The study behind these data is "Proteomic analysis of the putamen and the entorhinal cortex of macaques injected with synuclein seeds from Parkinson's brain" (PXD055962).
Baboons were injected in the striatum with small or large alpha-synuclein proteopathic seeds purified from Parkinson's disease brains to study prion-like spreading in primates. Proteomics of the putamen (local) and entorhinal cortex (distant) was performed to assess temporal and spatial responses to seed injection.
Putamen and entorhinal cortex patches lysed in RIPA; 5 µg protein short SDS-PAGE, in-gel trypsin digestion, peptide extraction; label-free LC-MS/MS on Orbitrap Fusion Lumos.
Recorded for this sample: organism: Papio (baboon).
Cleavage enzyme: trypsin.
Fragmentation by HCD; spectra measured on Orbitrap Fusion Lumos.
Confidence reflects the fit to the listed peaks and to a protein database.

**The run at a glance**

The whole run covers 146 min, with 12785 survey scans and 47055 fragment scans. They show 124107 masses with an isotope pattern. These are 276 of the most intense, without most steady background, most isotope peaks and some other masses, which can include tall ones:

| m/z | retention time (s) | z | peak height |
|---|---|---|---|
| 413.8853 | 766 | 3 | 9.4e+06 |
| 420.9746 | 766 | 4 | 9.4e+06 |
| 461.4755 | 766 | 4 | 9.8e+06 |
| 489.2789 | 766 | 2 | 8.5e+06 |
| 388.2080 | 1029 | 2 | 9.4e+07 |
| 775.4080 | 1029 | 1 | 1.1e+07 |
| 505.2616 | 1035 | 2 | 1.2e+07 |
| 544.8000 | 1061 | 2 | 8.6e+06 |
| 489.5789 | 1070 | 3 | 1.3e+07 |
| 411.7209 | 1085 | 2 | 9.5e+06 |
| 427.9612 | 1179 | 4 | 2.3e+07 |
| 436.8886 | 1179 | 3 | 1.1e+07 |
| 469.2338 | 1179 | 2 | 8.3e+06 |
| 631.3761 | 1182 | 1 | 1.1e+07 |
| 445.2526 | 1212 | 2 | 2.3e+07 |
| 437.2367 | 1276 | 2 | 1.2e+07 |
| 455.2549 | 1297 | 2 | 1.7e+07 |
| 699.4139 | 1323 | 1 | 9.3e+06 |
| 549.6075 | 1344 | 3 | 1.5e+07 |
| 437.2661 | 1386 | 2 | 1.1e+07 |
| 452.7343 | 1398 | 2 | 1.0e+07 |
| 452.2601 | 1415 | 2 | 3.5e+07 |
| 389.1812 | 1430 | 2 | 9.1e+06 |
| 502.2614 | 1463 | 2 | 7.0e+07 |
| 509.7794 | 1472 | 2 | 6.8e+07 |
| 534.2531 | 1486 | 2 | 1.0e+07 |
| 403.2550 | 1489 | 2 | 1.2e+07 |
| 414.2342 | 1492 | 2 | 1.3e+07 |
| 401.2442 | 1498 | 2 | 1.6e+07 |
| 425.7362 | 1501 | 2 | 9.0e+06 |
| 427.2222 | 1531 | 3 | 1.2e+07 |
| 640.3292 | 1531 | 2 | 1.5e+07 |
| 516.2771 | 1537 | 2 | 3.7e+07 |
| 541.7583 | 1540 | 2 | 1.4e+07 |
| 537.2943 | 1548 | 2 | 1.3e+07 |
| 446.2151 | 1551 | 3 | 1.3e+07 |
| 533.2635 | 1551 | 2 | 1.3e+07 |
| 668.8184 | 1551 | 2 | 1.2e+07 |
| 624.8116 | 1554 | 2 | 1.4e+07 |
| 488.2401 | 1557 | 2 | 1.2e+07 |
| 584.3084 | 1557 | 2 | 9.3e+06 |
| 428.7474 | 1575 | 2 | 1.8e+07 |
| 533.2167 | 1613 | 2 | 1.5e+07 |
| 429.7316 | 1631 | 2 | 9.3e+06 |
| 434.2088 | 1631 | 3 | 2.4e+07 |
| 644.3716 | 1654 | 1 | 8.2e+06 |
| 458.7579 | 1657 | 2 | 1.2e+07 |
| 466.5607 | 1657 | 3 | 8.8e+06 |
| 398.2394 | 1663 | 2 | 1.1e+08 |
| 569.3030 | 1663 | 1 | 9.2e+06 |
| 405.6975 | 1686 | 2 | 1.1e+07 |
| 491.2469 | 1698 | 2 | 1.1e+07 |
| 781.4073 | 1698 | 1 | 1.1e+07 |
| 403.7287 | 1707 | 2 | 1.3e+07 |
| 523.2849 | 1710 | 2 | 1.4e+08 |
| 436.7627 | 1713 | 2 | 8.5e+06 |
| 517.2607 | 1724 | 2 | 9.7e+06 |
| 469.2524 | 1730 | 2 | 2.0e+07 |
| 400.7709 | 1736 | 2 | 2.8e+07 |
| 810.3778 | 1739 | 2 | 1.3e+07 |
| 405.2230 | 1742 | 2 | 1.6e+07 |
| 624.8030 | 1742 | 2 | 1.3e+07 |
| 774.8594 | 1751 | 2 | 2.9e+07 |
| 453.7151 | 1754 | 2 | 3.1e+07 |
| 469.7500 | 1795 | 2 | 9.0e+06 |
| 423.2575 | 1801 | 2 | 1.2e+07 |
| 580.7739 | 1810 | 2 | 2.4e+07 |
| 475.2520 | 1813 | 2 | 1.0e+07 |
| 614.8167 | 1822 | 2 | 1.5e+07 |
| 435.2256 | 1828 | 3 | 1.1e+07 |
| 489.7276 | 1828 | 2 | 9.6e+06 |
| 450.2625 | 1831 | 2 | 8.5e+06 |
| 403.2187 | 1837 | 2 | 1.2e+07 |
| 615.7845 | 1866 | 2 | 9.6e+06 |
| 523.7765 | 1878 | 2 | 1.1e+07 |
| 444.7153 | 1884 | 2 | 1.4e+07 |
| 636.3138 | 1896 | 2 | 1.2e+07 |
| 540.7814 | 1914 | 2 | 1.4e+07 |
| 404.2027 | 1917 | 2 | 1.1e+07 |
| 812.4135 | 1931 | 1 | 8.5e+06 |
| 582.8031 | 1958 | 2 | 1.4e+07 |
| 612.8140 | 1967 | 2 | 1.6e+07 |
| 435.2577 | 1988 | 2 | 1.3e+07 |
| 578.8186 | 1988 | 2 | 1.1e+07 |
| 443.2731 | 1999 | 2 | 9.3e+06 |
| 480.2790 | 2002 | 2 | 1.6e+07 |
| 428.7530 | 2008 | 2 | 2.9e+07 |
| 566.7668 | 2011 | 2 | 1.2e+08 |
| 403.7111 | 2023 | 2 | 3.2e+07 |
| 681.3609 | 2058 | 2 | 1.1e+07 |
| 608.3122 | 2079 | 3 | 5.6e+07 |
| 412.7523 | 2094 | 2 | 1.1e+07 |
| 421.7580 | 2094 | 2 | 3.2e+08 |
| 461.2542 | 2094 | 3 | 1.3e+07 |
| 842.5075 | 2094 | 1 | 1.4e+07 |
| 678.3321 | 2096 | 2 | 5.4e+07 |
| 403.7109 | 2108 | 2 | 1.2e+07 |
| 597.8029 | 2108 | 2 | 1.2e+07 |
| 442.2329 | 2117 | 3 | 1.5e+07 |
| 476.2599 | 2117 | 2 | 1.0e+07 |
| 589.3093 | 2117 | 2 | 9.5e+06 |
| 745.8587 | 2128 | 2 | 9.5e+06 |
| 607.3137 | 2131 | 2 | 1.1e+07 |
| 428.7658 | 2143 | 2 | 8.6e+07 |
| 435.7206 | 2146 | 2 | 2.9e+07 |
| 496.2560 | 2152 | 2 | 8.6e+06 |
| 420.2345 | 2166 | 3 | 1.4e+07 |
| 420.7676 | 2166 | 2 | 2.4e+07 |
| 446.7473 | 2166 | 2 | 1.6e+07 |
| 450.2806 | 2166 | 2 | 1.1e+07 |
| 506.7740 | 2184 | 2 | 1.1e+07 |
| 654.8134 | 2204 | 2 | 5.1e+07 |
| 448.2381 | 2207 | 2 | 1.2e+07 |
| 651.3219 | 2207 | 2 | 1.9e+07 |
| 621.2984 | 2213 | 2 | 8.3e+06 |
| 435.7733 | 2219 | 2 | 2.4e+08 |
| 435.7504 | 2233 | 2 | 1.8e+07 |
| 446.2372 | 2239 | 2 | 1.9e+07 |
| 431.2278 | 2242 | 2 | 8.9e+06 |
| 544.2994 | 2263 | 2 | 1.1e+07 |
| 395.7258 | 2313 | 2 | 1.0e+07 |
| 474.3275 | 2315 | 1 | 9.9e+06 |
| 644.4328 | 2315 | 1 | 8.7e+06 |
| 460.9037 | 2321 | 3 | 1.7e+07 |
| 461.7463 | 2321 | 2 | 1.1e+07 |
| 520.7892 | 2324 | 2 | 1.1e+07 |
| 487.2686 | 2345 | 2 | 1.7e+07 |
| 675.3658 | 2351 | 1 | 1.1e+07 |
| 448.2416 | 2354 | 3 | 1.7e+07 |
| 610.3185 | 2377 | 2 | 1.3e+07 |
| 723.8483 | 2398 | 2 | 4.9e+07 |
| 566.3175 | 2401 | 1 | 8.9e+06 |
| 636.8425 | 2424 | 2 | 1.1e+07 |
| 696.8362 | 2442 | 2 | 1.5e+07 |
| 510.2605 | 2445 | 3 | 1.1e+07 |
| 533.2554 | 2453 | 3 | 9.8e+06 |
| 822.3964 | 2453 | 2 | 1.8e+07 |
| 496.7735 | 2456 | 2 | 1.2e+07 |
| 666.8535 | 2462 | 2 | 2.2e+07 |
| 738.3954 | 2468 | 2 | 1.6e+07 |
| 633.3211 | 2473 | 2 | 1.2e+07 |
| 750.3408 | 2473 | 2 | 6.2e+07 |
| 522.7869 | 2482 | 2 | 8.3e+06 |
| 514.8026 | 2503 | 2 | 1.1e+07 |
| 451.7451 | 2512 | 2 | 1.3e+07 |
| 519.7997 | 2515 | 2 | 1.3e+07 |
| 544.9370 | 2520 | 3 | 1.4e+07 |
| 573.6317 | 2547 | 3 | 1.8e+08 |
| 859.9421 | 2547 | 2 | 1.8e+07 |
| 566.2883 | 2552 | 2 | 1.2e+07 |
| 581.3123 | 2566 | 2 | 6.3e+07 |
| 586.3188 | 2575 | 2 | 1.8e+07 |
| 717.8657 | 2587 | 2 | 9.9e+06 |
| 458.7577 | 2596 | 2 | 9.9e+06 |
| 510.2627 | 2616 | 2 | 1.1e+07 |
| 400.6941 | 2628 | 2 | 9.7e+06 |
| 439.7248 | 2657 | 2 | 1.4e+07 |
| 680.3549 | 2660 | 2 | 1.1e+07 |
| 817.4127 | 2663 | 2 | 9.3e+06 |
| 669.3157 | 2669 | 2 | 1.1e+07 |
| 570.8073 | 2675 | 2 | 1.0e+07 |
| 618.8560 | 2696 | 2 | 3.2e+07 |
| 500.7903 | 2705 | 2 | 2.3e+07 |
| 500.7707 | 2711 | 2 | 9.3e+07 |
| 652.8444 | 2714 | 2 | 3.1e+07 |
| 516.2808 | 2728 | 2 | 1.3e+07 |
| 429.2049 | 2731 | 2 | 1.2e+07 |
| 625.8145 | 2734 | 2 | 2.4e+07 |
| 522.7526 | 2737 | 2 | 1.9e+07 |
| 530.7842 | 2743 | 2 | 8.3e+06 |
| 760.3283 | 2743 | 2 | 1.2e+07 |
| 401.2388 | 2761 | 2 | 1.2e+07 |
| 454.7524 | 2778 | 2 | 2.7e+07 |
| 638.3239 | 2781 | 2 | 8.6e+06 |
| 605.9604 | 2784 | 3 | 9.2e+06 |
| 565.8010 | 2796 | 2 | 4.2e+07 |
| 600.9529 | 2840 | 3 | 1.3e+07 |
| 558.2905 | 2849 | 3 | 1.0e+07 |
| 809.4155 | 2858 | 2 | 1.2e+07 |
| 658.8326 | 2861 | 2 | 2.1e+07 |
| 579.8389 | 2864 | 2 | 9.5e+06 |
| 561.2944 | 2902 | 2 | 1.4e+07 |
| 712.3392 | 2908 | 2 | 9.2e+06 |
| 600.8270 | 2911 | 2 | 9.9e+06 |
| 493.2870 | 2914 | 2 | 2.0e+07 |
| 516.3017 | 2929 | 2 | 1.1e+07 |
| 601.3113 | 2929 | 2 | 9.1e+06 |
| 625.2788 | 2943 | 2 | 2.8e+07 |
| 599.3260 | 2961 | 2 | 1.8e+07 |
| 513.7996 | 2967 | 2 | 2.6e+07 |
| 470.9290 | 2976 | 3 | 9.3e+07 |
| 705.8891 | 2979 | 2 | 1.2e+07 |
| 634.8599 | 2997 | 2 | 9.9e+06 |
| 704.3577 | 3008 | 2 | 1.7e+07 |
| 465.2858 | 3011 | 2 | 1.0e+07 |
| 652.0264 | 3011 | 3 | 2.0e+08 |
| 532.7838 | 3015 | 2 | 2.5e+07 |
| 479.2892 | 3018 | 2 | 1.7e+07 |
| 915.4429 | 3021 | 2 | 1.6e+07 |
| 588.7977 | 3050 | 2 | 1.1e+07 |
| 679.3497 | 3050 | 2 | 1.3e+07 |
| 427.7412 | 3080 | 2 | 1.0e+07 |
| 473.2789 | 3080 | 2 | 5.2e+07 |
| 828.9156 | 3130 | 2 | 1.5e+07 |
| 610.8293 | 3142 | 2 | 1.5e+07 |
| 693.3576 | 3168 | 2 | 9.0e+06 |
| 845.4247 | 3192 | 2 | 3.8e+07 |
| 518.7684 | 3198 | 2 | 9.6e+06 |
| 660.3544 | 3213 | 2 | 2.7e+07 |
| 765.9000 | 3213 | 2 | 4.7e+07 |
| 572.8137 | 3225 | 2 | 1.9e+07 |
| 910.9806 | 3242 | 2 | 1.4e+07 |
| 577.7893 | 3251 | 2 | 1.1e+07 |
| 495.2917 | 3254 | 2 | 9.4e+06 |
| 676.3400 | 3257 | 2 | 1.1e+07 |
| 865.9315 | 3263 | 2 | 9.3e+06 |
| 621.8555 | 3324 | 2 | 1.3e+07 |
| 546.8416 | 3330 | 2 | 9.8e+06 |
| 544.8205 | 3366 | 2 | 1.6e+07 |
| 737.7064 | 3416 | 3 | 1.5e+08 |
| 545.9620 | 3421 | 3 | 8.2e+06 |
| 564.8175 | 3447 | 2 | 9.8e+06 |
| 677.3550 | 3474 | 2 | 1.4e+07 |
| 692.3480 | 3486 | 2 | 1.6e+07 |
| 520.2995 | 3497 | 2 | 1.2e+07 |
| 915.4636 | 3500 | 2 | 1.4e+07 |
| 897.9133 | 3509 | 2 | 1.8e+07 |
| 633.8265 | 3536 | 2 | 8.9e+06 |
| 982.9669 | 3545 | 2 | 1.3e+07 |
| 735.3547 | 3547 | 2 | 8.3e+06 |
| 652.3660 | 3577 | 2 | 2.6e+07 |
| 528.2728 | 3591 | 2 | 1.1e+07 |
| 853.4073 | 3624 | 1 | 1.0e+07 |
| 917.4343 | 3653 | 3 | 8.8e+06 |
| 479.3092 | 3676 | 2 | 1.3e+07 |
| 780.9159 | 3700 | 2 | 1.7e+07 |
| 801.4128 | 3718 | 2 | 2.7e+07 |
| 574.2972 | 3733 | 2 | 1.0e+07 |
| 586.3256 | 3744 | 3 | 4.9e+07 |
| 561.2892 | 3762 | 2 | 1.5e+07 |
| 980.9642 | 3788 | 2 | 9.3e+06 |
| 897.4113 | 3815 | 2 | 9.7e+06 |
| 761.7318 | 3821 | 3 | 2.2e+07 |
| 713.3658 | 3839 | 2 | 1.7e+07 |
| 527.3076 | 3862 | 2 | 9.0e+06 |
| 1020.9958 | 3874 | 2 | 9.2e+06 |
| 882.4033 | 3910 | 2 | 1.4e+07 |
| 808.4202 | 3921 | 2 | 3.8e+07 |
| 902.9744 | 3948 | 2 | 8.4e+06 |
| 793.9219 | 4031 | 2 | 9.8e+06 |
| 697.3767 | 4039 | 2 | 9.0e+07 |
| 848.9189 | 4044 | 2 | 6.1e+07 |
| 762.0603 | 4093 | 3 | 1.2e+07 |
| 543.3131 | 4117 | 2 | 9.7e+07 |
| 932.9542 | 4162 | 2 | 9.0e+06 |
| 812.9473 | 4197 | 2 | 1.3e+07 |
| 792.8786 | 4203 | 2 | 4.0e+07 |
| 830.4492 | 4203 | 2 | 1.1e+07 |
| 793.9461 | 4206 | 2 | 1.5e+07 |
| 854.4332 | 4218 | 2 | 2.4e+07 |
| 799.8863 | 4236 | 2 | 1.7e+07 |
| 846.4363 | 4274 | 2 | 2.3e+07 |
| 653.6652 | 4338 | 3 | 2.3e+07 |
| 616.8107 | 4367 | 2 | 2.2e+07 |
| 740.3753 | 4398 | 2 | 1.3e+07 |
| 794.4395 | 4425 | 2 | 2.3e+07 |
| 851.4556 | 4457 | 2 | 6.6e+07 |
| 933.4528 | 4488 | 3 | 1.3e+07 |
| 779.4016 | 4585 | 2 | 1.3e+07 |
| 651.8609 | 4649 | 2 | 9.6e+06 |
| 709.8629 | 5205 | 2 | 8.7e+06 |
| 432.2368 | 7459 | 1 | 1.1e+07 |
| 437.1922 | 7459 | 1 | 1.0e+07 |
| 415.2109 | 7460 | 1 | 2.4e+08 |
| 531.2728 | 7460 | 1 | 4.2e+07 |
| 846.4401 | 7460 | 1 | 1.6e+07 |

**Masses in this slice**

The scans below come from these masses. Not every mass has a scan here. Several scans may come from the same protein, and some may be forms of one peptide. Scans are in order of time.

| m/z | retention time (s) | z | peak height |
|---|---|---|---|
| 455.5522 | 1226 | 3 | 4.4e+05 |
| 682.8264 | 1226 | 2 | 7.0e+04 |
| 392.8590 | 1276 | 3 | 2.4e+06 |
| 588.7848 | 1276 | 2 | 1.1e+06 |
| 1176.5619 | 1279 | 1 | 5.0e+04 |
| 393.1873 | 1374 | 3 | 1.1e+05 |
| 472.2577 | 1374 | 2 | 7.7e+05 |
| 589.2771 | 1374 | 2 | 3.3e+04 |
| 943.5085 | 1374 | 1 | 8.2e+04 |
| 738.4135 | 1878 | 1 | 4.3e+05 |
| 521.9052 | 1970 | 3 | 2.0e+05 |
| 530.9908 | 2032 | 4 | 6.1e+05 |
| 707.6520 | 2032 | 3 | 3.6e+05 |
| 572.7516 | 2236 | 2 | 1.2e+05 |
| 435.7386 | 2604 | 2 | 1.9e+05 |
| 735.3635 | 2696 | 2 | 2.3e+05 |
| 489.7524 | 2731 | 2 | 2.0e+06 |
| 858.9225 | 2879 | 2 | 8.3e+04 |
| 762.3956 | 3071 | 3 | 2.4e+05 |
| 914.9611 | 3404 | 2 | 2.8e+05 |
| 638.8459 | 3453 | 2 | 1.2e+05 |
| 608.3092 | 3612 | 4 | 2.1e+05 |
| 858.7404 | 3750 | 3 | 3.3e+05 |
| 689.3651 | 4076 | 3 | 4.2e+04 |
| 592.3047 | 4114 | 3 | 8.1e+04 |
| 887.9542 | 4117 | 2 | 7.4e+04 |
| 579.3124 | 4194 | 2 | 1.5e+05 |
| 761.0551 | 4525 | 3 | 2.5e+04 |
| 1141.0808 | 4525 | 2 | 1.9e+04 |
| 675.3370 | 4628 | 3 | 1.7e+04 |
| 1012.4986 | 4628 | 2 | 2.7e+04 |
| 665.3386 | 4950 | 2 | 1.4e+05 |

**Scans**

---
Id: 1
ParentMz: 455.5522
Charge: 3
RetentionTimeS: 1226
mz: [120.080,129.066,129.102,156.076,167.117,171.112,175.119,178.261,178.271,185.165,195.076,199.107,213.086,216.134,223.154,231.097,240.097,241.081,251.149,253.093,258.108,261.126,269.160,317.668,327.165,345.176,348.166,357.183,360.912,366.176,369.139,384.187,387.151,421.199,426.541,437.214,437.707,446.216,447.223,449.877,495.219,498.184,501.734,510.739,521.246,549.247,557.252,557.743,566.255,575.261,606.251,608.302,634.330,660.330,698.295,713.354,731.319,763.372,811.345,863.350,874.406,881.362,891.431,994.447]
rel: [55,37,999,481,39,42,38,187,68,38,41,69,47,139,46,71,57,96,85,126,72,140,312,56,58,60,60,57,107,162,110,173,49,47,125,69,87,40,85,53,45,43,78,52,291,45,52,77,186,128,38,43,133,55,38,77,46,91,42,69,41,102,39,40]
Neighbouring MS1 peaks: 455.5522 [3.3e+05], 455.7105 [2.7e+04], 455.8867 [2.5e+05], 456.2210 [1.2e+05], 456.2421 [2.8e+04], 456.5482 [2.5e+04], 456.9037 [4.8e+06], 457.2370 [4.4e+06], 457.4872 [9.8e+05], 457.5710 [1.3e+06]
Rank 1: SKEEQELHDIH (confidence 0.99)
Protein: Neuronal membrane glycoprotein M6-a (GPM6A, A0A8I5MVU4, Papio anubis)
Annotated peaks: {"156.076": "y1", "269.160": "y2", "384.187": "y3", "521.246": "y4", "261.126": "y4²⁺", "634.330": "y5", "317.668": "y5²⁺", "763.372": "y6", "891.431": "y7", "446.216": "y7²⁺", "510.739": "y8²⁺", "575.261": "y9²⁺", "426.541": "y10³⁺", "216.134": "b2", "345.176": "b3", "731.319": "b6", "251.149": "y2-H2O", "366.176": "y3-H2O", "874.406": "y7-NH3", "437.214": "y7-H2O²⁺", "437.707": "y7-NH3²⁺", "501.734": "y8-H2O²⁺", "566.255": "y9-H2O²⁺", "199.107": "b2-NH3", "327.165": "b3-H2O", "449.877": "precursor-NH3³⁺", "240.097": "int(EQ-H2O)", "253.093": "int(HD)", "258.108": "int(EQ)", "369.139": "int(EEQ-H2O)", "387.151": "int(EEQ)", "495.219": "int(ELHD)"}

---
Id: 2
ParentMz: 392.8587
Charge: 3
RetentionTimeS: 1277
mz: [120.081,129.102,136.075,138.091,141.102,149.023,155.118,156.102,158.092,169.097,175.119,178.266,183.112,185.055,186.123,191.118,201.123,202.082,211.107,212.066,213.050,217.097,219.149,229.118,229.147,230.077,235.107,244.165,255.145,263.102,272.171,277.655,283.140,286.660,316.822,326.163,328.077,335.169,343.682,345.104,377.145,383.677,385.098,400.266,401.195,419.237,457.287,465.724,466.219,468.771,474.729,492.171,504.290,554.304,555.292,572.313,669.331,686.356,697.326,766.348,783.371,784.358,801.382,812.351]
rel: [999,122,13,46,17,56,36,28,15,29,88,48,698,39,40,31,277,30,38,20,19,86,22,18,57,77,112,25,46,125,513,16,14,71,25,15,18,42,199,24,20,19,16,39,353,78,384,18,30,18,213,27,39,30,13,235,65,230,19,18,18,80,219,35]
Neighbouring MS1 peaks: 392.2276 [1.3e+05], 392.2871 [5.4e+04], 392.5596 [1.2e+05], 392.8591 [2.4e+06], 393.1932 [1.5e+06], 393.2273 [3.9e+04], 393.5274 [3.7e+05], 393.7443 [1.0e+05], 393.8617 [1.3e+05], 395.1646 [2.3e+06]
Rank 1: EVFDNDGKPR (confidence 0.99)
Protein: Serine/threonine-protein phosphatase (PPP3CA, A0A2I3N1U0, Papio anubis)
Annotated peaks: {"175.119": "y1", "272.171": "y2", "400.266": "y3", "457.287": "y4", "229.147": "y4²⁺", "572.313": "y5", "286.660": "y5²⁺", "686.356": "y6", "343.682": "y6²⁺", "801.382": "y7", "401.195": "y7²⁺", "474.729": "y8²⁺", "316.822": "y8³⁺", "229.118": "b2", "158.092": "y1-NH3", "255.145": "y2-NH3", "554.304": "y5-H2O", "555.292": "y5-NH3", "277.655": "y5-H2O²⁺", "669.331": "y6-NH3", "335.169": "y6-NH3²⁺", "783.371": "y7-H2O", "784.358": "y7-NH3", "465.724": "y8-H2O²⁺", "466.219": "y8-NH3²⁺", "211.107": "b2-H2O", "201.123": "a2", "186.123": "int(GK)", "202.082": "int(DN-CO)", "230.077": "int(DN)", "235.107": "int(FD-CO)", "263.102": "int(FD)", "345.104": "int(DND)", "377.145": "int(FDN)", "492.171": "int(FDND)", "120.081": "Imm-F"}

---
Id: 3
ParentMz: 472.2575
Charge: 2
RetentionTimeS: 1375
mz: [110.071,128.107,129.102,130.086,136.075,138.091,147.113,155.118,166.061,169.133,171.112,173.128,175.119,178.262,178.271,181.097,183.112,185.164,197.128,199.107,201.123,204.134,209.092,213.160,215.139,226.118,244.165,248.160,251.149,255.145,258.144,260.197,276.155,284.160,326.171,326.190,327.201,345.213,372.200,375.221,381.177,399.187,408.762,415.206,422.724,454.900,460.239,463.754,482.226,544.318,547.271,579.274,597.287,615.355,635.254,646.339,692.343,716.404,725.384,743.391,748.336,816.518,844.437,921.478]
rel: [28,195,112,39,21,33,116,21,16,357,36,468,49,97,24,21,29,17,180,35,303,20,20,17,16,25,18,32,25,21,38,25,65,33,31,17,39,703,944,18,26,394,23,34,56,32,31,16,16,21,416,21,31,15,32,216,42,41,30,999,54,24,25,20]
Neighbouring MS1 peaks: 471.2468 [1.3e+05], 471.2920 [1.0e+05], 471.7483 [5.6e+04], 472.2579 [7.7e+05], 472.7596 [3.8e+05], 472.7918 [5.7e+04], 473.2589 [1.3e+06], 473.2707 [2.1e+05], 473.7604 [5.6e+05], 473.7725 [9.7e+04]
Rank 1: VTPVSDPTK (confidence 0.99)
Protein: Ig-like domain-containing protein (A0A8I5N554, Papio anubis)
Annotated peaks: {"147.113": "y1", "248.160": "y2", "345.213": "y3", "460.239": "y4", "547.271": "y5", "646.339": "y6", "743.391": "y7", "372.200": "y7²⁺", "844.437": "y8", "422.724": "y8²⁺", "201.123": "b2", "129.102": "y1-H2O", "130.086": "y1-NH3", "327.201": "y3-H2O", "725.384": "y7-H2O", "183.112": "b2-H2O", "173.128": "a2", "169.133": "int(PV-CO)", "171.112": "int(TP-CO)", "181.097": "int(TP-H2O)", "197.128": "int(PV)", "199.107": "int(TP)", "284.160": "int(PVS)", "399.187": "int(PVSD)", "597.287": "int(PVSDPT)"}

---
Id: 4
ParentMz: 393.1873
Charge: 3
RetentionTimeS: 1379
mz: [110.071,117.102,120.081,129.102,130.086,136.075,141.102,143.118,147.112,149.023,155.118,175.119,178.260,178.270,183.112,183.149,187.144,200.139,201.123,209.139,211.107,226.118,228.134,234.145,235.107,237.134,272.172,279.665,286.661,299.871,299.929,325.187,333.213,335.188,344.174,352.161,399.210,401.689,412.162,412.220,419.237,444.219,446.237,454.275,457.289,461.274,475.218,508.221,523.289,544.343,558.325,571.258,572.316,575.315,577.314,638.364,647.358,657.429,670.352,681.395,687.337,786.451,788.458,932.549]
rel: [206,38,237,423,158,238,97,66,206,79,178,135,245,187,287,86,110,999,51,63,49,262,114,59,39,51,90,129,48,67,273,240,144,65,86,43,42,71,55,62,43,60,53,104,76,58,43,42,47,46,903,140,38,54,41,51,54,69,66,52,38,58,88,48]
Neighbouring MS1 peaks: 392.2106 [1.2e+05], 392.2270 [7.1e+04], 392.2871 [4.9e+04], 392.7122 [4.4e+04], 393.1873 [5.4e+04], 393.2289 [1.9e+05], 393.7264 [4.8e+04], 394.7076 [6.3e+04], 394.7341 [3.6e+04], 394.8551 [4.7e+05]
Compared with scan 2, the neutral mass is about 0.99 Da heavier. Recurring here: scan 2's y1, y2, y4, y5 and y5²⁺. Shifted by that mass, divided by the ion's charge: that scan's y6 to 687.337, y6²⁺ to 344.174, y7²⁺ to 401.689, y8²⁺ to 475.218.
Rank 1: EVFDN(+0.98)DGKPR (confidence 0.90)
Protein: Serine/threonine-protein phosphatase (PPP3CA, A0A2I3N1U0, Papio anubis)
Annotated peaks: {"175.119": "y1", "272.172": "y2", "457.289": "y4", "572.316": "y5", "286.661": "y5²⁺", "687.337": "y6", "344.174": "y6²⁺", "401.689": "y7²⁺", "475.218": "y8²⁺", "211.107": "b2-H2O", "201.123": "a2", "120.081": "Imm-F"}

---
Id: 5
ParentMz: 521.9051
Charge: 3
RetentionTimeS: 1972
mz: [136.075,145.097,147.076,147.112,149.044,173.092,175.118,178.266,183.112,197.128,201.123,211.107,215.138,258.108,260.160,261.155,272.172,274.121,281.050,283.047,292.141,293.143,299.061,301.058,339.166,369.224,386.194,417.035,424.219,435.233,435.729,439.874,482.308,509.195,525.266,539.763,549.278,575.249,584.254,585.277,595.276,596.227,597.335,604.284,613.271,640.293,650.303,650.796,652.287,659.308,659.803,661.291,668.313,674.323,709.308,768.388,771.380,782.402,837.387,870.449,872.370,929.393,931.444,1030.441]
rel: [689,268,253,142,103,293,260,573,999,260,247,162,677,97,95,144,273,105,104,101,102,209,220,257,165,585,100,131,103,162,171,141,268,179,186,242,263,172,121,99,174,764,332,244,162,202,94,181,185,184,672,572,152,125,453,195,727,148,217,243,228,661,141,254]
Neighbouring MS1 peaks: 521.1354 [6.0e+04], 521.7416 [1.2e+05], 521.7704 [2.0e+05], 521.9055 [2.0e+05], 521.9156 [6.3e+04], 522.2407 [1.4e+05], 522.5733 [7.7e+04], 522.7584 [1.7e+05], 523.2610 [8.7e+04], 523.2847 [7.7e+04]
Rank 1: ELPGHTGYLSC(+71.04)C(+57.02)R (confidence 0.90)
Protein: G protein subunit beta 2 (GNB2, A0A2I3MJ20, Papio anubis)
Annotated peaks: {"175.118": "y1", "509.195": "y3", "596.227": "y4", "709.308": "y5", "872.370": "y6", "929.393": "y7", "1030.441": "y8", "584.254": "y9²⁺", "661.291": "y11²⁺", "575.249": "y9-H2O²⁺", "652.287": "y11-H2O²⁺", "674.323": "b7-H2O", "837.387": "b8-H2O", "215.138": "a2", "292.141": "int(PGH)", "613.271": "int(PGHTGY)", "136.075": "Imm-Y"}

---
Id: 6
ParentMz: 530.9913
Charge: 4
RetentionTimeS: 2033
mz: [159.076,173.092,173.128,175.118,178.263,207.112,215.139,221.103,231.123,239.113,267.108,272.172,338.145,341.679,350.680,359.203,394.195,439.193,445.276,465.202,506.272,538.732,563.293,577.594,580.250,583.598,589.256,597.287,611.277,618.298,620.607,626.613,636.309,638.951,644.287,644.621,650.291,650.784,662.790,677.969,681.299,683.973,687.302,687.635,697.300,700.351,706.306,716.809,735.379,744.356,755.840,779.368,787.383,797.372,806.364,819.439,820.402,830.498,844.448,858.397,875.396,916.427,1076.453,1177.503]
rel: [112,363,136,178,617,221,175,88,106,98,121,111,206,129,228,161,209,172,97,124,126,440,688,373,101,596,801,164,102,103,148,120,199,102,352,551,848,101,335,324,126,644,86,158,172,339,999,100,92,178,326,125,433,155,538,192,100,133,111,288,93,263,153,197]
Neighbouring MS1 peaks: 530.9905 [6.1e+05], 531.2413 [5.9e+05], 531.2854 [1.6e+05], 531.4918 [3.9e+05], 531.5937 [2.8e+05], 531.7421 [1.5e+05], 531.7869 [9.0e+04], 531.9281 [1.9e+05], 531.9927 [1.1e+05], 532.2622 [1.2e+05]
Rank 1: ATAEHTVSFTC(+57.02)ESHGFSPR (confidence 0.99)
Protein: Ig-like domain-containing protein (A0A8I5N554, Papio anubis)
Annotated peaks: {"175.118": "y1", "272.172": "y2", "359.203": "y3", "506.272": "y4", "563.293": "y5", "700.351": "y6", "350.680": "y6²⁺", "787.383": "y7", "394.195": "y7²⁺", "916.427": "y8", "1076.453": "y9", "538.732": "y9²⁺", "1177.503": "y10", "589.256": "y10²⁺", "662.790": "y11²⁺", "706.306": "y12²⁺", "755.840": "y13²⁺", "806.364": "y14²⁺", "583.598": "y15³⁺", "626.613": "y16³⁺", "650.291": "y17³⁺", "683.973": "y18³⁺", "173.092": "b2", "611.277": "b6", "797.372": "b8", "580.250": "y10-H2O²⁺", "697.300": "y12-H2O²⁺", "779.368": "b8-H2O", "221.103": "int(HT-H2O)", "239.113": "int(HT)", "267.108": "int(EH)", "338.145": "int(AEH)", "439.193": "int(TAEH)"}

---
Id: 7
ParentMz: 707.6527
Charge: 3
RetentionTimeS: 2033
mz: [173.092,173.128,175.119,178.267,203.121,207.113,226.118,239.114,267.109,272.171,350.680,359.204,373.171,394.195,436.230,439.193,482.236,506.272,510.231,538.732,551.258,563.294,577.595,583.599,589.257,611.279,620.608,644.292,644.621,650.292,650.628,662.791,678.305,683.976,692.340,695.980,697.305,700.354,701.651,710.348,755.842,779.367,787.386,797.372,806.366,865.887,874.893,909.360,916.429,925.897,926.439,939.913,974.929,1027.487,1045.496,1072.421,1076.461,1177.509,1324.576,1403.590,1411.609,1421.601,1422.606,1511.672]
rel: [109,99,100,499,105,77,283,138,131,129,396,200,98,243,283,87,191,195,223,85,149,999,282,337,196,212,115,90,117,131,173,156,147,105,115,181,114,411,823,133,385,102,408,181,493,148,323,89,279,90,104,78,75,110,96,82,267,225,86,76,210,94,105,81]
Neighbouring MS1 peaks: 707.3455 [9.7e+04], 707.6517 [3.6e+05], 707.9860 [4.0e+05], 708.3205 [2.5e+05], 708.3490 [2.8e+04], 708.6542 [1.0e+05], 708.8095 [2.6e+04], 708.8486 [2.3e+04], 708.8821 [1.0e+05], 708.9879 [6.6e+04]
The same neutral mass as scan 6, in a different charge state and at about the same time. Recurring here: scan 6's y9²⁺, y10, y10²⁺, y11²⁺, y13²⁺, y14²⁺, y17³⁺ and y18³⁺.
Rank 1: ATAEHTVSFTC(+57.02)ESHGFSPR (confidence 0.99)
Protein: Ig-like domain-containing protein (A0A8I5N554, Papio anubis)
Annotated peaks: {"175.119": "y1", "272.171": "y2", "359.204": "y3", "506.272": "y4", "563.294": "y5", "700.354": "y6", "350.680": "y6²⁺", "787.386": "y7", "394.195": "y7²⁺", "916.429": "y8", "1076.461": "y9", "538.732": "y9²⁺", "1177.509": "y10", "589.257": "y10²⁺", "1324.576": "y11", "662.791": "y11²⁺", "1411.609": "y12", "755.842": "y13²⁺", "806.366": "y14²⁺", "874.893": "y15²⁺", "974.929": "y17²⁺", "650.292": "y17³⁺", "683.976": "y18³⁺", "173.092": "b2", "373.171": "b4", "510.231": "b5", "611.279": "b6", "710.348": "b7", "797.372": "b8", "1045.496": "b10", "1421.601": "b13", "697.305": "y12-H2O²⁺", "865.887": "y15-H2O²⁺", "226.118": "b3-H2O", "692.340": "b7-H2O", "779.367": "b8-H2O", "926.439": "b9-H2O", "1027.487": "b10-H2O", "1403.590": "b13-H2O", "482.236": "a5", "701.651": "precursor-H2O³⁺", "239.114": "int(HT)", "267.109": "int(EH)", "439.193": "int(TAEH)", "650.628": "y17³⁺ 13C", "1422.606": "b13 13C"}

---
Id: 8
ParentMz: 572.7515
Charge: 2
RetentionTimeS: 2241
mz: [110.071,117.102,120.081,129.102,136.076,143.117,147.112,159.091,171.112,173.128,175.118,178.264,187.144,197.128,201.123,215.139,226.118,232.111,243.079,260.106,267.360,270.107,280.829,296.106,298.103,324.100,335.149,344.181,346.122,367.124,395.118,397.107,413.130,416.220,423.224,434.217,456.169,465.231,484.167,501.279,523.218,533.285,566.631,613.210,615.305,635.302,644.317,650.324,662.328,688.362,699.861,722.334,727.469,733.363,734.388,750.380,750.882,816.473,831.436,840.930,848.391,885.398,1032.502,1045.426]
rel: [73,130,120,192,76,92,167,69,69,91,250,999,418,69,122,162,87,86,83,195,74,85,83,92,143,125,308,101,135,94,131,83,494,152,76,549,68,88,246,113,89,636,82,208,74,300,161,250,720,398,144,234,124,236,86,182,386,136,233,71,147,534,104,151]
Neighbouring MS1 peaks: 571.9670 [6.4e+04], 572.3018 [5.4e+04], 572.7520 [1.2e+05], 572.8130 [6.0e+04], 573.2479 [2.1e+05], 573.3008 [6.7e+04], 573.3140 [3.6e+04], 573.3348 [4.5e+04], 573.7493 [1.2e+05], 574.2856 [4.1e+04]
Rank 1: VC(+57.02)YSPDFEK (confidence 0.99)
Protein: Glutathione S-transferase (GSTM4, A0A8I5NFA6, Papio anubis)
Annotated peaks: {"147.112": "y1", "423.224": "y3", "635.302": "y5", "722.334": "y6", "885.398": "y7", "1045.426": "y8", "523.218": "y8²⁺", "260.106": "b2", "129.102": "y1-H2O", "232.111": "a2", "120.081": "Imm-F", "136.076": "Imm-Y"}

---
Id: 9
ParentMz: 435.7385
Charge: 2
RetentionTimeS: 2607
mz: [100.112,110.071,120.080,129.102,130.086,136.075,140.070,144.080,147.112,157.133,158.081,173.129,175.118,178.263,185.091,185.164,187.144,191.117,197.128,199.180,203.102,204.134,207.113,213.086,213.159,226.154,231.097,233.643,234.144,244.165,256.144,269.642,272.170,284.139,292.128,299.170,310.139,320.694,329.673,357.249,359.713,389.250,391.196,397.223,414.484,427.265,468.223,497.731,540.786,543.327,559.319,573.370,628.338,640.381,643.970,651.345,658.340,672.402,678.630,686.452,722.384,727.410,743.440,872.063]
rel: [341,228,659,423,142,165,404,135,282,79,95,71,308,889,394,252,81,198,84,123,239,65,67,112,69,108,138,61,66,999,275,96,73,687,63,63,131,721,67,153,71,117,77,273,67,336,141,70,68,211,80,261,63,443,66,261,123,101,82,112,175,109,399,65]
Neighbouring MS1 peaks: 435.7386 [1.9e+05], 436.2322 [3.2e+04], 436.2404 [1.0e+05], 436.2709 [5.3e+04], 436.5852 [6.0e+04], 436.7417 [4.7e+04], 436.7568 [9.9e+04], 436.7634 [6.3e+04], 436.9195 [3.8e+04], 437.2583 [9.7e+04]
Rank 1: ETPWLPK (confidence 0.99)
Protein: Protein-arginine deiminase (PADI2, A0A096MV57, Papio anubis)
Annotated peaks: {"147.112": "y1", "244.165": "y2", "357.249": "y3", "543.327": "y4", "272.170": "y4²⁺", "640.381": "y5", "320.694": "y5²⁺", "231.097": "b2", "129.102": "y1-H2O", "130.086": "y1-NH3", "226.154": "y2-H2O", "213.086": "b2-H2O", "310.139": "b3-H2O", "203.102": "a2", "397.223": "int(PWL)"}

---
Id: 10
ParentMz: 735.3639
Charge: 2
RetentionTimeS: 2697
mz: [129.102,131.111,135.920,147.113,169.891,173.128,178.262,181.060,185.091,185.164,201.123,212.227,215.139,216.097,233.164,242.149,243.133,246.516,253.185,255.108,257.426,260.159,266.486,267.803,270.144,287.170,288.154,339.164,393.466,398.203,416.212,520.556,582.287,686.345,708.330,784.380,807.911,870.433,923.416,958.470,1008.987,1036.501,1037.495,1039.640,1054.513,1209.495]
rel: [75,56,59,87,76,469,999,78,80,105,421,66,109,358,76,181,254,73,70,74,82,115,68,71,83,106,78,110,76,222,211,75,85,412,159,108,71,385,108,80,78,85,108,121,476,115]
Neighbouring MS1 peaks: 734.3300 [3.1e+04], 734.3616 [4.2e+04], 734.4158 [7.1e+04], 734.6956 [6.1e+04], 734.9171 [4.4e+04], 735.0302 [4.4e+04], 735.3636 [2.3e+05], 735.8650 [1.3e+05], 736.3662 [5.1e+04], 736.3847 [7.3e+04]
Rank 1: SLSQPSPSPAGGGSQL (confidence 0.90)
Protein: RAD21 cohesin complex component like 1 (RAD21L1, A0A096NV48, Papio anubis)
Annotated peaks: {"260.159": "y2", "686.345": "y8", "870.433": "y10", "1054.513": "y12", "201.123": "b2", "288.154": "b3", "416.212": "b4", "784.380": "b8", "242.149": "y2-H2O", "243.133": "y2-NH3", "1036.501": "y12-H2O", "1037.495": "y12-NH3", "270.144": "b3-H2O", "398.203": "b4-H2O", "582.287": "b6-H2O", "173.128": "a2", "185.091": "int(PS)", "216.097": "int(SQ)"}

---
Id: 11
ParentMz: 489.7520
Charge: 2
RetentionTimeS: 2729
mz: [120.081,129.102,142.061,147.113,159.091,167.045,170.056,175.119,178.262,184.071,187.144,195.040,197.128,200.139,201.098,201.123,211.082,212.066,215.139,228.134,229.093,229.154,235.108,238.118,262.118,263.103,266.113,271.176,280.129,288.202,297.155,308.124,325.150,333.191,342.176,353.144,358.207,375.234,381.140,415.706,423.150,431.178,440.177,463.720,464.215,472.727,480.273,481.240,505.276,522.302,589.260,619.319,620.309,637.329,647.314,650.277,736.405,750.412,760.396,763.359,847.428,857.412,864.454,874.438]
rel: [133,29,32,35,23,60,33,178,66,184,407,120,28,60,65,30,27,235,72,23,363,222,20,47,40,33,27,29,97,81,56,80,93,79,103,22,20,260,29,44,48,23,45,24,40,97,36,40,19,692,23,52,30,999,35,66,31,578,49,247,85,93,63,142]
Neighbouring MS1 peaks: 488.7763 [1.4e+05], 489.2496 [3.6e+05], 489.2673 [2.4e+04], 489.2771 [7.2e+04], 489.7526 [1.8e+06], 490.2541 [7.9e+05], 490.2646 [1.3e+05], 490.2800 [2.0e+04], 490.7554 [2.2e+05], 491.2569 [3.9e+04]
Rank 1: NNLDFSIR (confidence 0.99)
Protein: a variant or close relative of Ig-like domain-containing protein (A0A8I5N554, Papio anubis)
Annotated peaks: {"175.119": "y1", "288.202": "y2", "375.234": "y3", "522.302": "y4", "637.329": "y5", "750.412": "y6", "864.454": "y7", "229.093": "b2", "342.176": "b3", "271.176": "y2-NH3", "358.207": "y3-NH3", "505.276": "y4-NH3", "619.319": "y5-H2O", "620.309": "y5-NH3", "847.428": "y7-NH3", "211.082": "b2-H2O", "212.066": "b2-NH3", "325.150": "b3-NH3", "440.177": "b4-NH3", "201.098": "a2", "481.240": "precursor-NH3²⁺", "200.139": "int(NL-CO)", "201.123": "int(SI)", "228.134": "int(NL)", "235.108": "int(FS)", "263.103": "int(DF)", "120.081": "Imm-F"}

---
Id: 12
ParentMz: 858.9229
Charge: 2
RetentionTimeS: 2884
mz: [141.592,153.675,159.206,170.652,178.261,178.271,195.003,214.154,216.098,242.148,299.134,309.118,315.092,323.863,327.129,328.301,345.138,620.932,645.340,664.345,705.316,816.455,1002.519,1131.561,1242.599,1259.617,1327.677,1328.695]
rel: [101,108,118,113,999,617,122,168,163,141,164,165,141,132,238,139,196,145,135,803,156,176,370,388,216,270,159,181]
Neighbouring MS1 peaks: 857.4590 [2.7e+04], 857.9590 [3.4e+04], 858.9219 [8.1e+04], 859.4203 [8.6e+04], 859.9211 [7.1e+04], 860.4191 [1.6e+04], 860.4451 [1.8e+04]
Rank 1: ESQLQEADSQVDLVR (confidence 0.90)
Protein: Rho GTPase-activating protein 26 (ARHGAP26, A0A096P012, Papio anubis)
Annotated peaks: {"816.455": "y7", "1002.519": "y9", "1131.561": "y10", "1259.617": "y11", "345.138": "b3", "1242.599": "y11-NH3", "327.129": "b3-H2O"}

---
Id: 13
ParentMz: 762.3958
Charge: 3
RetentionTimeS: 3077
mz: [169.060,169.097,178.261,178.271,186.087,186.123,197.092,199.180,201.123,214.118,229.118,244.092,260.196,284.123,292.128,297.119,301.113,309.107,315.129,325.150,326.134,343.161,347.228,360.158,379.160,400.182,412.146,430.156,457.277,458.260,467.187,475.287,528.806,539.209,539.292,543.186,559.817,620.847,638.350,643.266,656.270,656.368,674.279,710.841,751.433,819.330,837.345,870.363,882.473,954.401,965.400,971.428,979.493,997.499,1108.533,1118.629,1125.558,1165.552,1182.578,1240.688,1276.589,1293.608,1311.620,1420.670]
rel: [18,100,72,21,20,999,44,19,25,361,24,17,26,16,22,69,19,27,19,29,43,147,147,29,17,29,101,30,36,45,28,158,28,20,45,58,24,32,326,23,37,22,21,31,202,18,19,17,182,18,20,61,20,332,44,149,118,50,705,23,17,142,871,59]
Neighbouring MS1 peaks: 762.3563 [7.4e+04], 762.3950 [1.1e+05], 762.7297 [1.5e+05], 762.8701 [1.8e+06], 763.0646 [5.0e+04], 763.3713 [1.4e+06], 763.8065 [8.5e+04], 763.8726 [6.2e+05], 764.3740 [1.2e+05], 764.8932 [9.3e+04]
Rank 1: ILEDQEENPVPAALVQPHTGK (confidence 0.60); else another sequence or form (confidence 0.40)
Protein: 6-phosphogluconolactonase (PGLS, A0A0A0MVM5, Papio anubis), if the peptide is right
Annotated peaks: {"539.292": "y5", "1118.629": "y11", "559.817": "y11²⁺", "971.428": "b8", "186.123": "y2-H2O", "954.401": "b8-NH3", "199.180": "a2"}
Likely also present: NVEGQDMLYQSLK (2+, m/z 762.87): b2 214.118, y2 260.196, b3 343.161, y3 347.228, b4 400.182, y4 475.287, y5 638.350, b6 643.266, y6 751.433, y7 882.473, y8 997.499, y9 1125.558, y10 1182.578, y11 1311.620

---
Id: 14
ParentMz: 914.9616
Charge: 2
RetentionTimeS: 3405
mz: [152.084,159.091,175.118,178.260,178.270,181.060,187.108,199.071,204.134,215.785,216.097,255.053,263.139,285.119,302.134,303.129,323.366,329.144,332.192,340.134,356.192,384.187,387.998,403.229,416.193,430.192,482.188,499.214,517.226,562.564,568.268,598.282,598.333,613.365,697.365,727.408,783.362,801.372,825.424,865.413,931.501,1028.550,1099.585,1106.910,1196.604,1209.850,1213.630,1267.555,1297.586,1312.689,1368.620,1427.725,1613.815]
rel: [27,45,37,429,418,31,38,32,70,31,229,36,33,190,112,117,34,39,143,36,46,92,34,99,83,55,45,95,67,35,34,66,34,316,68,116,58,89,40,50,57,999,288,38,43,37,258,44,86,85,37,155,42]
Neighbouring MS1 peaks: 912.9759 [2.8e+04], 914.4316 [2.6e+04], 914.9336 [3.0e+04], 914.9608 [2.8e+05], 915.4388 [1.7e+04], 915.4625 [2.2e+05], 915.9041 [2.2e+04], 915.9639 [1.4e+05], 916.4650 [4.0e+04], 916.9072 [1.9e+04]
Rank 1: SQSVDVNAPGFNPLAGAGK (confidence 0.75); else another sequence or form (confidence 0.25)
Annotated peaks: {"204.134": "y2", "332.192": "y4", "403.229": "y5", "613.365": "y7", "727.408": "y8", "931.501": "y10", "1028.550": "y11", "1099.585": "y12", "1213.630": "y13", "1312.689": "y14", "1427.725": "y15", "1613.815": "y17", "216.097": "b2", "303.129": "b3", "517.226": "b5", "801.372": "b8", "187.108": "y2-NH3", "1196.604": "y13-NH3", "199.071": "b2-NH3", "285.119": "b3-H2O", "384.187": "b4-H2O", "499.214": "b5-H2O", "598.282": "b6-H2O", "783.362": "b8-H2O", "302.134": "int(SVD)", "329.144": "int(DVN)", "416.193": "int(PGFN)", "430.192": "int(QSVD)"}

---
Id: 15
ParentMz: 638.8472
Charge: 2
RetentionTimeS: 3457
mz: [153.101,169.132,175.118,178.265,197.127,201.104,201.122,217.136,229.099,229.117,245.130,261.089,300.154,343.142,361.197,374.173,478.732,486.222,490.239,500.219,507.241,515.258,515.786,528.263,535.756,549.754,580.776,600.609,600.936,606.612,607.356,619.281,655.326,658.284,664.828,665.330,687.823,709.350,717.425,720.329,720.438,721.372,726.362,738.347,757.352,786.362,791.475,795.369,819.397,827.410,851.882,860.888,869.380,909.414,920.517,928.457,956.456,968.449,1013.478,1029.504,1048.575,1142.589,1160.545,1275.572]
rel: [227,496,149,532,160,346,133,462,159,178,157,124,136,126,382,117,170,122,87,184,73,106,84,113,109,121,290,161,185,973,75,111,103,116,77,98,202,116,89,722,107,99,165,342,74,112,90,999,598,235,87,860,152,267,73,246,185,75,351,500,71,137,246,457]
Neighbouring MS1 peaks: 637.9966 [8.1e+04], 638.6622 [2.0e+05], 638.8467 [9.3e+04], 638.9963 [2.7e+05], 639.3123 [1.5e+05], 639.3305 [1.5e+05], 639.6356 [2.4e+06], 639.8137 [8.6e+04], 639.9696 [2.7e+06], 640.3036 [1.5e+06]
Rank 1: VEQEALLTAFR (confidence 0.90)
Protein: Ataxin-10 (ATXN10, A0A096NKR4, Papio anubis)
Annotated peaks: {"175.118": "y1", "607.356": "y5", "720.438": "y6", "791.475": "y7", "920.517": "y8", "1048.575": "y9", "229.117": "b2", "486.222": "b4", "515.786": "y9-H2O²⁺", "201.122": "a2"}
Likely also present: VPMNTVDFGHVTEEWR (3+, m/z 639.63): b2 197.127, y2 361.197, y3 490.239, y4 619.281, y5 720.329, b7 757.352, y6 819.397, y7 956.456, y8 1013.478, y9 1160.545, y10 1275.572

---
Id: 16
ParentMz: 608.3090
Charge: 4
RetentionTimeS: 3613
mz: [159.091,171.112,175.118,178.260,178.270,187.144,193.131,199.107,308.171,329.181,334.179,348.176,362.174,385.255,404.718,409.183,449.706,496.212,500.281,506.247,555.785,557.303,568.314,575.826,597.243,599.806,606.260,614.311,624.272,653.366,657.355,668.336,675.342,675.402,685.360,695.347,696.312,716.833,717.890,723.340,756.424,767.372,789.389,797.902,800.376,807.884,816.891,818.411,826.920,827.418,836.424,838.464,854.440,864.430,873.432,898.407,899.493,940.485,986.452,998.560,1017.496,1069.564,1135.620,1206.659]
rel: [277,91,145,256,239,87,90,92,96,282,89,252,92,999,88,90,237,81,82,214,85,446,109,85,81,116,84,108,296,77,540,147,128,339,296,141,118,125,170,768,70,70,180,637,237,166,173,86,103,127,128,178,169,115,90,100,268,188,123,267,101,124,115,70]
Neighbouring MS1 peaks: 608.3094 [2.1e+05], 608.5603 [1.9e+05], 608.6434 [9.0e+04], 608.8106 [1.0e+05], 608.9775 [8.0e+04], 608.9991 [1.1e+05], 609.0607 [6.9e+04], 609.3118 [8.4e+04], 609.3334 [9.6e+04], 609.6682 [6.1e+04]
Rank 1: DVH(+57.02)SQVIC(+57.02)EVAHVTLQGDPLR (confidence 0.55); else (+57.02)-DVHSQVIC(+57.02)EVAHVTLQGDPLR (confidence 0.10); else D(+57.02)VHSQVIC(+57.02)EVAHVTLQGDPLR (confidence 0.05); else another sequence or form (confidence 0.30)
The site of the modification is ambiguous.
Protein: Ig-like domain-containing protein (A0A8I5N554, Papio anubis), if the peptide is right
Annotated peaks, assuming the first: {"175.118": "y1", "385.255": "y3", "193.131": "y3²⁺", "500.281": "y4", "557.303": "y5", "685.360": "y6", "899.493": "y8", "998.560": "y9", "1135.620": "y10", "568.314": "y10²⁺", "1206.659": "y11", "653.366": "y12²⁺", "717.890": "y13²⁺", "797.902": "y14²⁺", "854.440": "y15²⁺", "409.183": "b3", "496.212": "b4", "624.272": "b5", "723.340": "b6", "362.174": "b6²⁺", "836.424": "b7", "716.833": "b12²⁺", "816.891": "b14²⁺", "873.432": "b15²⁺", "668.336": "y6-NH3", "334.179": "y6-H2O²⁺", "789.389": "y14-NH3²⁺", "606.260": "b5-H2O", "818.411": "b7-H2O", "807.884": "b14-H2O²⁺", "864.430": "b15-H2O²⁺", "695.347": "a6", "171.112": "int(VA)", "308.171": "int(VAH)"}

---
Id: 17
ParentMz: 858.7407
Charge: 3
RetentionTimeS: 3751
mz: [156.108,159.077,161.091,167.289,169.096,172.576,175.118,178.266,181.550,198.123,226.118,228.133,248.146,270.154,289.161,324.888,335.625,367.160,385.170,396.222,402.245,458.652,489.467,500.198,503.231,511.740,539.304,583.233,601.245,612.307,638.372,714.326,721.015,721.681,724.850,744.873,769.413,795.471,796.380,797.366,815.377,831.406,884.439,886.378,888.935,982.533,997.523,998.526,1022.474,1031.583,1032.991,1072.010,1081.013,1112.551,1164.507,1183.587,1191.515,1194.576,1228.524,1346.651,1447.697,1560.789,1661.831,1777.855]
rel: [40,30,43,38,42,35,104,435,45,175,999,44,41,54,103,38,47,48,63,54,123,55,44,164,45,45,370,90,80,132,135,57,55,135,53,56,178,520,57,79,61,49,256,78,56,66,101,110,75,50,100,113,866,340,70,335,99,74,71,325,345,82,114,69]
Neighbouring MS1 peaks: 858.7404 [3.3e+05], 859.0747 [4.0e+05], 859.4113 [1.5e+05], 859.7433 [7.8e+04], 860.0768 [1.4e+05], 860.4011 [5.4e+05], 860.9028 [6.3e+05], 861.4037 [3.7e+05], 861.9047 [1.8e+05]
Rank 1: TSPQPASEDTLTYADLDMVHLNR (confidence 0.99)
Protein: Ig-like domain-containing protein (A0A8I5N554, Papio anubis)
Annotated peaks: {"175.118": "y1", "289.161": "y2", "402.245": "y3", "539.304": "y4", "270.154": "y4²⁺", "638.372": "y5", "769.413": "y6", "884.439": "y7", "997.523": "y8", "1112.551": "y9", "1183.587": "y10", "1346.651": "y11", "1447.697": "y12", "1560.789": "y13", "1661.831": "y14", "888.935": "y15²⁺", "1081.013": "y19²⁺", "1072.010": "y19-H2O²⁺", "161.091": "a2", "159.077": "int(AS)", "169.096": "int(PA)", "198.123": "int(PQ-CO)", "226.118": "int(PQ)", "228.133": "int(LN)", "385.170": "int(PASE)", "500.198": "int(PASED)", "601.245": "int(PASEDT)", "998.526": "y8 13C"}

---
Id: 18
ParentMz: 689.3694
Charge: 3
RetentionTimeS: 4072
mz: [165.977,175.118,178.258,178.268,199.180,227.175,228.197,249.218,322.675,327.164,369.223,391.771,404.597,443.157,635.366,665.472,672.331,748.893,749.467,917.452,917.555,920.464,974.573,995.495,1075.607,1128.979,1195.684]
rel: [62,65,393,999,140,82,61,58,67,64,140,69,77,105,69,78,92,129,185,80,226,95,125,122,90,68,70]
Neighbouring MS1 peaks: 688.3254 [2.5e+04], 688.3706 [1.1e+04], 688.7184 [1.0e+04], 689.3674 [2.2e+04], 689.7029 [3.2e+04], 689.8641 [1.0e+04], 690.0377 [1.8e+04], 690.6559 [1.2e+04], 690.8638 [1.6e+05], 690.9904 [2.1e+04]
Rank 1: LLEVDPYLKPYAVDFQR (confidence 0.90)
Protein: 1,4-alpha-glucan-branching enzyme (GBE1, A0A096NQ25, Papio anubis)
Annotated peaks: {"175.118": "y1", "995.495": "y8", "748.893": "y12²⁺", "920.464": "y15²⁺", "227.175": "b2", "199.180": "a2"}

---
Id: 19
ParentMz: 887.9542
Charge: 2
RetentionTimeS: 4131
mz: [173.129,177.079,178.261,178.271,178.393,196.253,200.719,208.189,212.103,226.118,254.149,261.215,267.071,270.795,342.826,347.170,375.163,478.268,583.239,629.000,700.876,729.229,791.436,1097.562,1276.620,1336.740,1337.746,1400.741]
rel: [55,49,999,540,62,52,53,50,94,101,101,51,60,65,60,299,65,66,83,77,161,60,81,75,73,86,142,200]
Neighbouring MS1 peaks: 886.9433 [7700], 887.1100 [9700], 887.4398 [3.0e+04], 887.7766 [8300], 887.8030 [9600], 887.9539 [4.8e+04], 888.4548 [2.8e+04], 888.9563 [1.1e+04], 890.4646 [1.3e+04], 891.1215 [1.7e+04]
Rank 1: GPGYPQAEALLAEAM(+15.99)LK (confidence 0.90)
Protein: SH3 domain containing GRB2 like 2, endophilin A1 (SH3GL2, A0A2I3MK86, Papio anubis)
Annotated peaks: {"478.268": "y4", "791.436": "y7", "1400.741": "y13", "700.876": "y13²⁺", "212.103": "b3", "375.163": "b4", "1097.562": "b11", "1336.740": "y13-CH4SO", "347.170": "a4"}

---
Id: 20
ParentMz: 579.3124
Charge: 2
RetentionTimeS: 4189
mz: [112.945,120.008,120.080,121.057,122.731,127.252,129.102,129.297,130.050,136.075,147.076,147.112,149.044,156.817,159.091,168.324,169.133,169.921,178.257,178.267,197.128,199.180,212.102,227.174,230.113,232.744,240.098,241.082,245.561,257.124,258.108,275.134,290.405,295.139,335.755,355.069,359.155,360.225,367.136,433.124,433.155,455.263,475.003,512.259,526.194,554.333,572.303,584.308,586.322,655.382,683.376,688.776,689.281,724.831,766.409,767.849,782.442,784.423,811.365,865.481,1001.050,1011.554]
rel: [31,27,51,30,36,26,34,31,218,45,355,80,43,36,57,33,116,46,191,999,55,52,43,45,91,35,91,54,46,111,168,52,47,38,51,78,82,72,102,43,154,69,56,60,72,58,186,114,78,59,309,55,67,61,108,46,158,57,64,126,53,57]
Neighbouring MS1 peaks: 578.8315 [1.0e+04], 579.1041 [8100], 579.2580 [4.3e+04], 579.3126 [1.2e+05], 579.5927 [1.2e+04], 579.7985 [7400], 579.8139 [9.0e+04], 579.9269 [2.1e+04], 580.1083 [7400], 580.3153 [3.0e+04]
Rank 1: VPPFLEVTQQ (confidence 0.99)
Protein: Ig-like domain-containing protein (A0A8I5N554, Papio anubis)
Annotated peaks: {"147.076": "y1", "275.134": "y2", "197.128": "b2", "554.333": "b5", "683.376": "b6", "782.442": "b7", "1011.554": "b9", "130.050": "y1-NH3", "257.124": "y2-H2O", "258.108": "y2-NH3", "359.155": "y3-NH3", "865.481": "b8-H2O", "169.133": "a2", "655.382": "a6", "455.263": "int(PPFL)", "584.308": "int(PPFLE)", "586.322": "int(PFLEV)", "120.080": "Imm-F"}

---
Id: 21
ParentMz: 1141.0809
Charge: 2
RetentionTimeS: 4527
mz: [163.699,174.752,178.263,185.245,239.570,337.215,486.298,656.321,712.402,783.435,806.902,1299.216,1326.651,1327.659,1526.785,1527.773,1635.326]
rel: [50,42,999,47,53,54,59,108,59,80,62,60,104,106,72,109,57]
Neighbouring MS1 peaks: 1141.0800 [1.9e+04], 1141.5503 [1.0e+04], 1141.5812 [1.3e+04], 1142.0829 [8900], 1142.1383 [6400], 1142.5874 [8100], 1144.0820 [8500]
Rank 1: DPSSAVVVTVGDELEAPEPITR (confidence 0.90)
Protein: RAD21 cohesin complex component like 1 (RAD21L1, A0A096NV48, Papio anubis)
Annotated peaks: {"486.298": "y4", "712.402": "y6", "783.435": "y7", "1326.651": "y12", "1526.785": "y14", "656.321": "b7", "1327.659": "y12 13C"}

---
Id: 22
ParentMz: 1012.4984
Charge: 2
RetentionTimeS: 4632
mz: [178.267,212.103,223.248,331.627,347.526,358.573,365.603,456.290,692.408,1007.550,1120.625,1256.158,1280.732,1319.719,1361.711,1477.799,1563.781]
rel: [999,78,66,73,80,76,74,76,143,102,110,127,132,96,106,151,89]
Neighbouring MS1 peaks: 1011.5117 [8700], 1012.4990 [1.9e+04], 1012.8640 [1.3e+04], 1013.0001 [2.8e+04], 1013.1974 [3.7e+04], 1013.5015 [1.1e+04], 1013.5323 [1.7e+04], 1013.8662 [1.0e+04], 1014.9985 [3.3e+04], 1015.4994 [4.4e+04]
Rank 1: DSQSEGTAQLDSIGFSIIR (confidence 0.90)
Protein: Rho GTPase-activating protein 26 (ARHGAP26, A0A096P012, Papio anubis)
Annotated peaks: {"692.408": "y6", "1007.550": "y9", "1120.625": "y10", "1319.719": "y12", "1477.799": "y14"}

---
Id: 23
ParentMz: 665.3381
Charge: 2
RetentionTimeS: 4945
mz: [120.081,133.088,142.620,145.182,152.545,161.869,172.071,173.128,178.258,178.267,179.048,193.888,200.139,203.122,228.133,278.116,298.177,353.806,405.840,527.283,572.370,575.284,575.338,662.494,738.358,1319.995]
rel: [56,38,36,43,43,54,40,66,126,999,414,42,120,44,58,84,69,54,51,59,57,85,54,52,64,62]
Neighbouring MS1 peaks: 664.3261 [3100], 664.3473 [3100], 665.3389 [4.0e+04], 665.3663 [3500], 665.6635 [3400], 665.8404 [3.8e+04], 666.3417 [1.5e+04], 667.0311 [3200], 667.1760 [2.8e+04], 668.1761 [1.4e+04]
Rank 1: NLLDIDAPVTVC(+57.02) (confidence 0.85); else another sequence or form (confidence 0.15)
Protein: Serine/threonine-protein phosphatase (PPP3CA, A0A2I3N1U0, Papio anubis)
Annotated peaks: {"179.048": "y1", "278.116": "y2", "575.284": "y5", "228.133": "b2", "738.358": "b7-NH3", "200.139": "a2", "298.177": "int(PVT)"}

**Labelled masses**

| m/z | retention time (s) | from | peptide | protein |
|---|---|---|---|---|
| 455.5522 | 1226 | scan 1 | SKEEQELHDIH | GPM6A |
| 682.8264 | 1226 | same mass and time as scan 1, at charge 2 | SKEEQELHDIH | GPM6A |
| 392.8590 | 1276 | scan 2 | EVFDNDGKPR | PPP3CA |
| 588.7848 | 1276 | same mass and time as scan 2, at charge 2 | EVFDNDGKPR | PPP3CA |
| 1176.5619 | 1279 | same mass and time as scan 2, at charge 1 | EVFDNDGKPR | PPP3CA |
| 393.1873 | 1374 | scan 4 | EVFDN(+0.98)DGKPR | PPP3CA |
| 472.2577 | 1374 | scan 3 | VTPVSDPTK | Ig-like domain-containing protein (A0A8I5N554) |
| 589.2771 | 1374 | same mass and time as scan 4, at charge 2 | EVFDN(+0.98)DGKPR | PPP3CA |
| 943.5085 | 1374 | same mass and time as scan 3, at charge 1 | VTPVSDPTK | Ig-like domain-containing protein (A0A8I5N554) |
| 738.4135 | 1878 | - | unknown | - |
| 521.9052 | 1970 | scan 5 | ELPGHTGYLSC(+71.04)C(+57.02)R | GNB2 |
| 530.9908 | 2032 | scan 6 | ATAEHTVSFTC(+57.02)ESHGFSPR | Ig-like domain-containing protein (A0A8I5N554) |
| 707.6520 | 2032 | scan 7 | ATAEHTVSFTC(+57.02)ESHGFSPR | Ig-like domain-containing protein (A0A8I5N554) |
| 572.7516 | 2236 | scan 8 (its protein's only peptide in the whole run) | VC(+57.02)YSPDFEK | GSTM4 (rests on one peptide) |
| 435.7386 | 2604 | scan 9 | ETPWLPK | PADI2 |
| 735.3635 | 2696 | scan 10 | SLSQPSPSPAGGGSQL | RAD21L1 |
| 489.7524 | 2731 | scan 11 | NNLDFSIR | a variant or close relative of Ig-like domain-containing protein (A0A8I5N554) |
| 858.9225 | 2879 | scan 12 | ESQLQEADSQVDLVR | ARHGAP26 |
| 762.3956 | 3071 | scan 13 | ILEDQEENPVPAALVQPHTGK (uncertain) | PGLS, if the peptide is right |
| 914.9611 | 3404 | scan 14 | SQSVDVNAPGFNPLAGAGK (uncertain) | - |
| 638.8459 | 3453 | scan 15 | VEQEALLTAFR | ATXN10 |
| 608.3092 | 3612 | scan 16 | DVH(+57.02)SQVIC(+57.02)EVAHVTLQGDPLR (uncertain) | Ig-like domain-containing protein (A0A8I5N554), if the peptide is right |
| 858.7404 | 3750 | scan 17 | TSPQPASEDTLTYADLDMVHLNR | Ig-like domain-containing protein (A0A8I5N554) |
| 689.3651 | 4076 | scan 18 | LLEVDPYLKPYAVDFQR | GBE1 |
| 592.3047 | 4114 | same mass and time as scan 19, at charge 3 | GPGYPQAEALLAEAM(+15.99)LK | SH3GL2 |
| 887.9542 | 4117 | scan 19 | GPGYPQAEALLAEAM(+15.99)LK | SH3GL2 |
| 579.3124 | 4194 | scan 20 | VPPFLEVTQQ | Ig-like domain-containing protein (A0A8I5N554) |
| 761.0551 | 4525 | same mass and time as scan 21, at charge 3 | DPSSAVVVTVGDELEAPEPITR | RAD21L1 |
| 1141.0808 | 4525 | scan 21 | DPSSAVVVTVGDELEAPEPITR | RAD21L1 |
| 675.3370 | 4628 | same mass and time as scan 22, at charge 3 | DSQSEGTAQLDSIGFSIIR | ARHGAP26 |
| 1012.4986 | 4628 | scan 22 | DSQSEGTAQLDSIGFSIIR | ARHGAP26 |
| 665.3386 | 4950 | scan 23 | NLLDIDAPVTVC(+57.02) | PPP3CA |

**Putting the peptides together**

- Scans 2, 4 and 23: 2 peptides of Serine/threonine-protein phosphatase (PPP3CA, A0A2I3N1U0, Papio anubis). These scans cover residues 73-82 and 117-128 of its 561 residues.
- Scans 3, 6, 7, 11, 17 and 20: 5 peptides of Ig-like domain-containing protein (A0A8I5N554, Papio anubis) or of its close relatives. Scan 16 may belong here too.
- Scans 10 and 21: 2 peptides of RAD21 cohesin complex component like 1 (RAD21L1, A0A096NV48, Papio anubis). These scans cover residues 360-381 and 479-494 of its 494 residues.
- Scans 12 and 22: 2 peptides of Rho GTPase-activating protein 26 (ARHGAP26, A0A096P012, Papio anubis). These scans cover residues 157-171 and 376-394 of its 814 residues.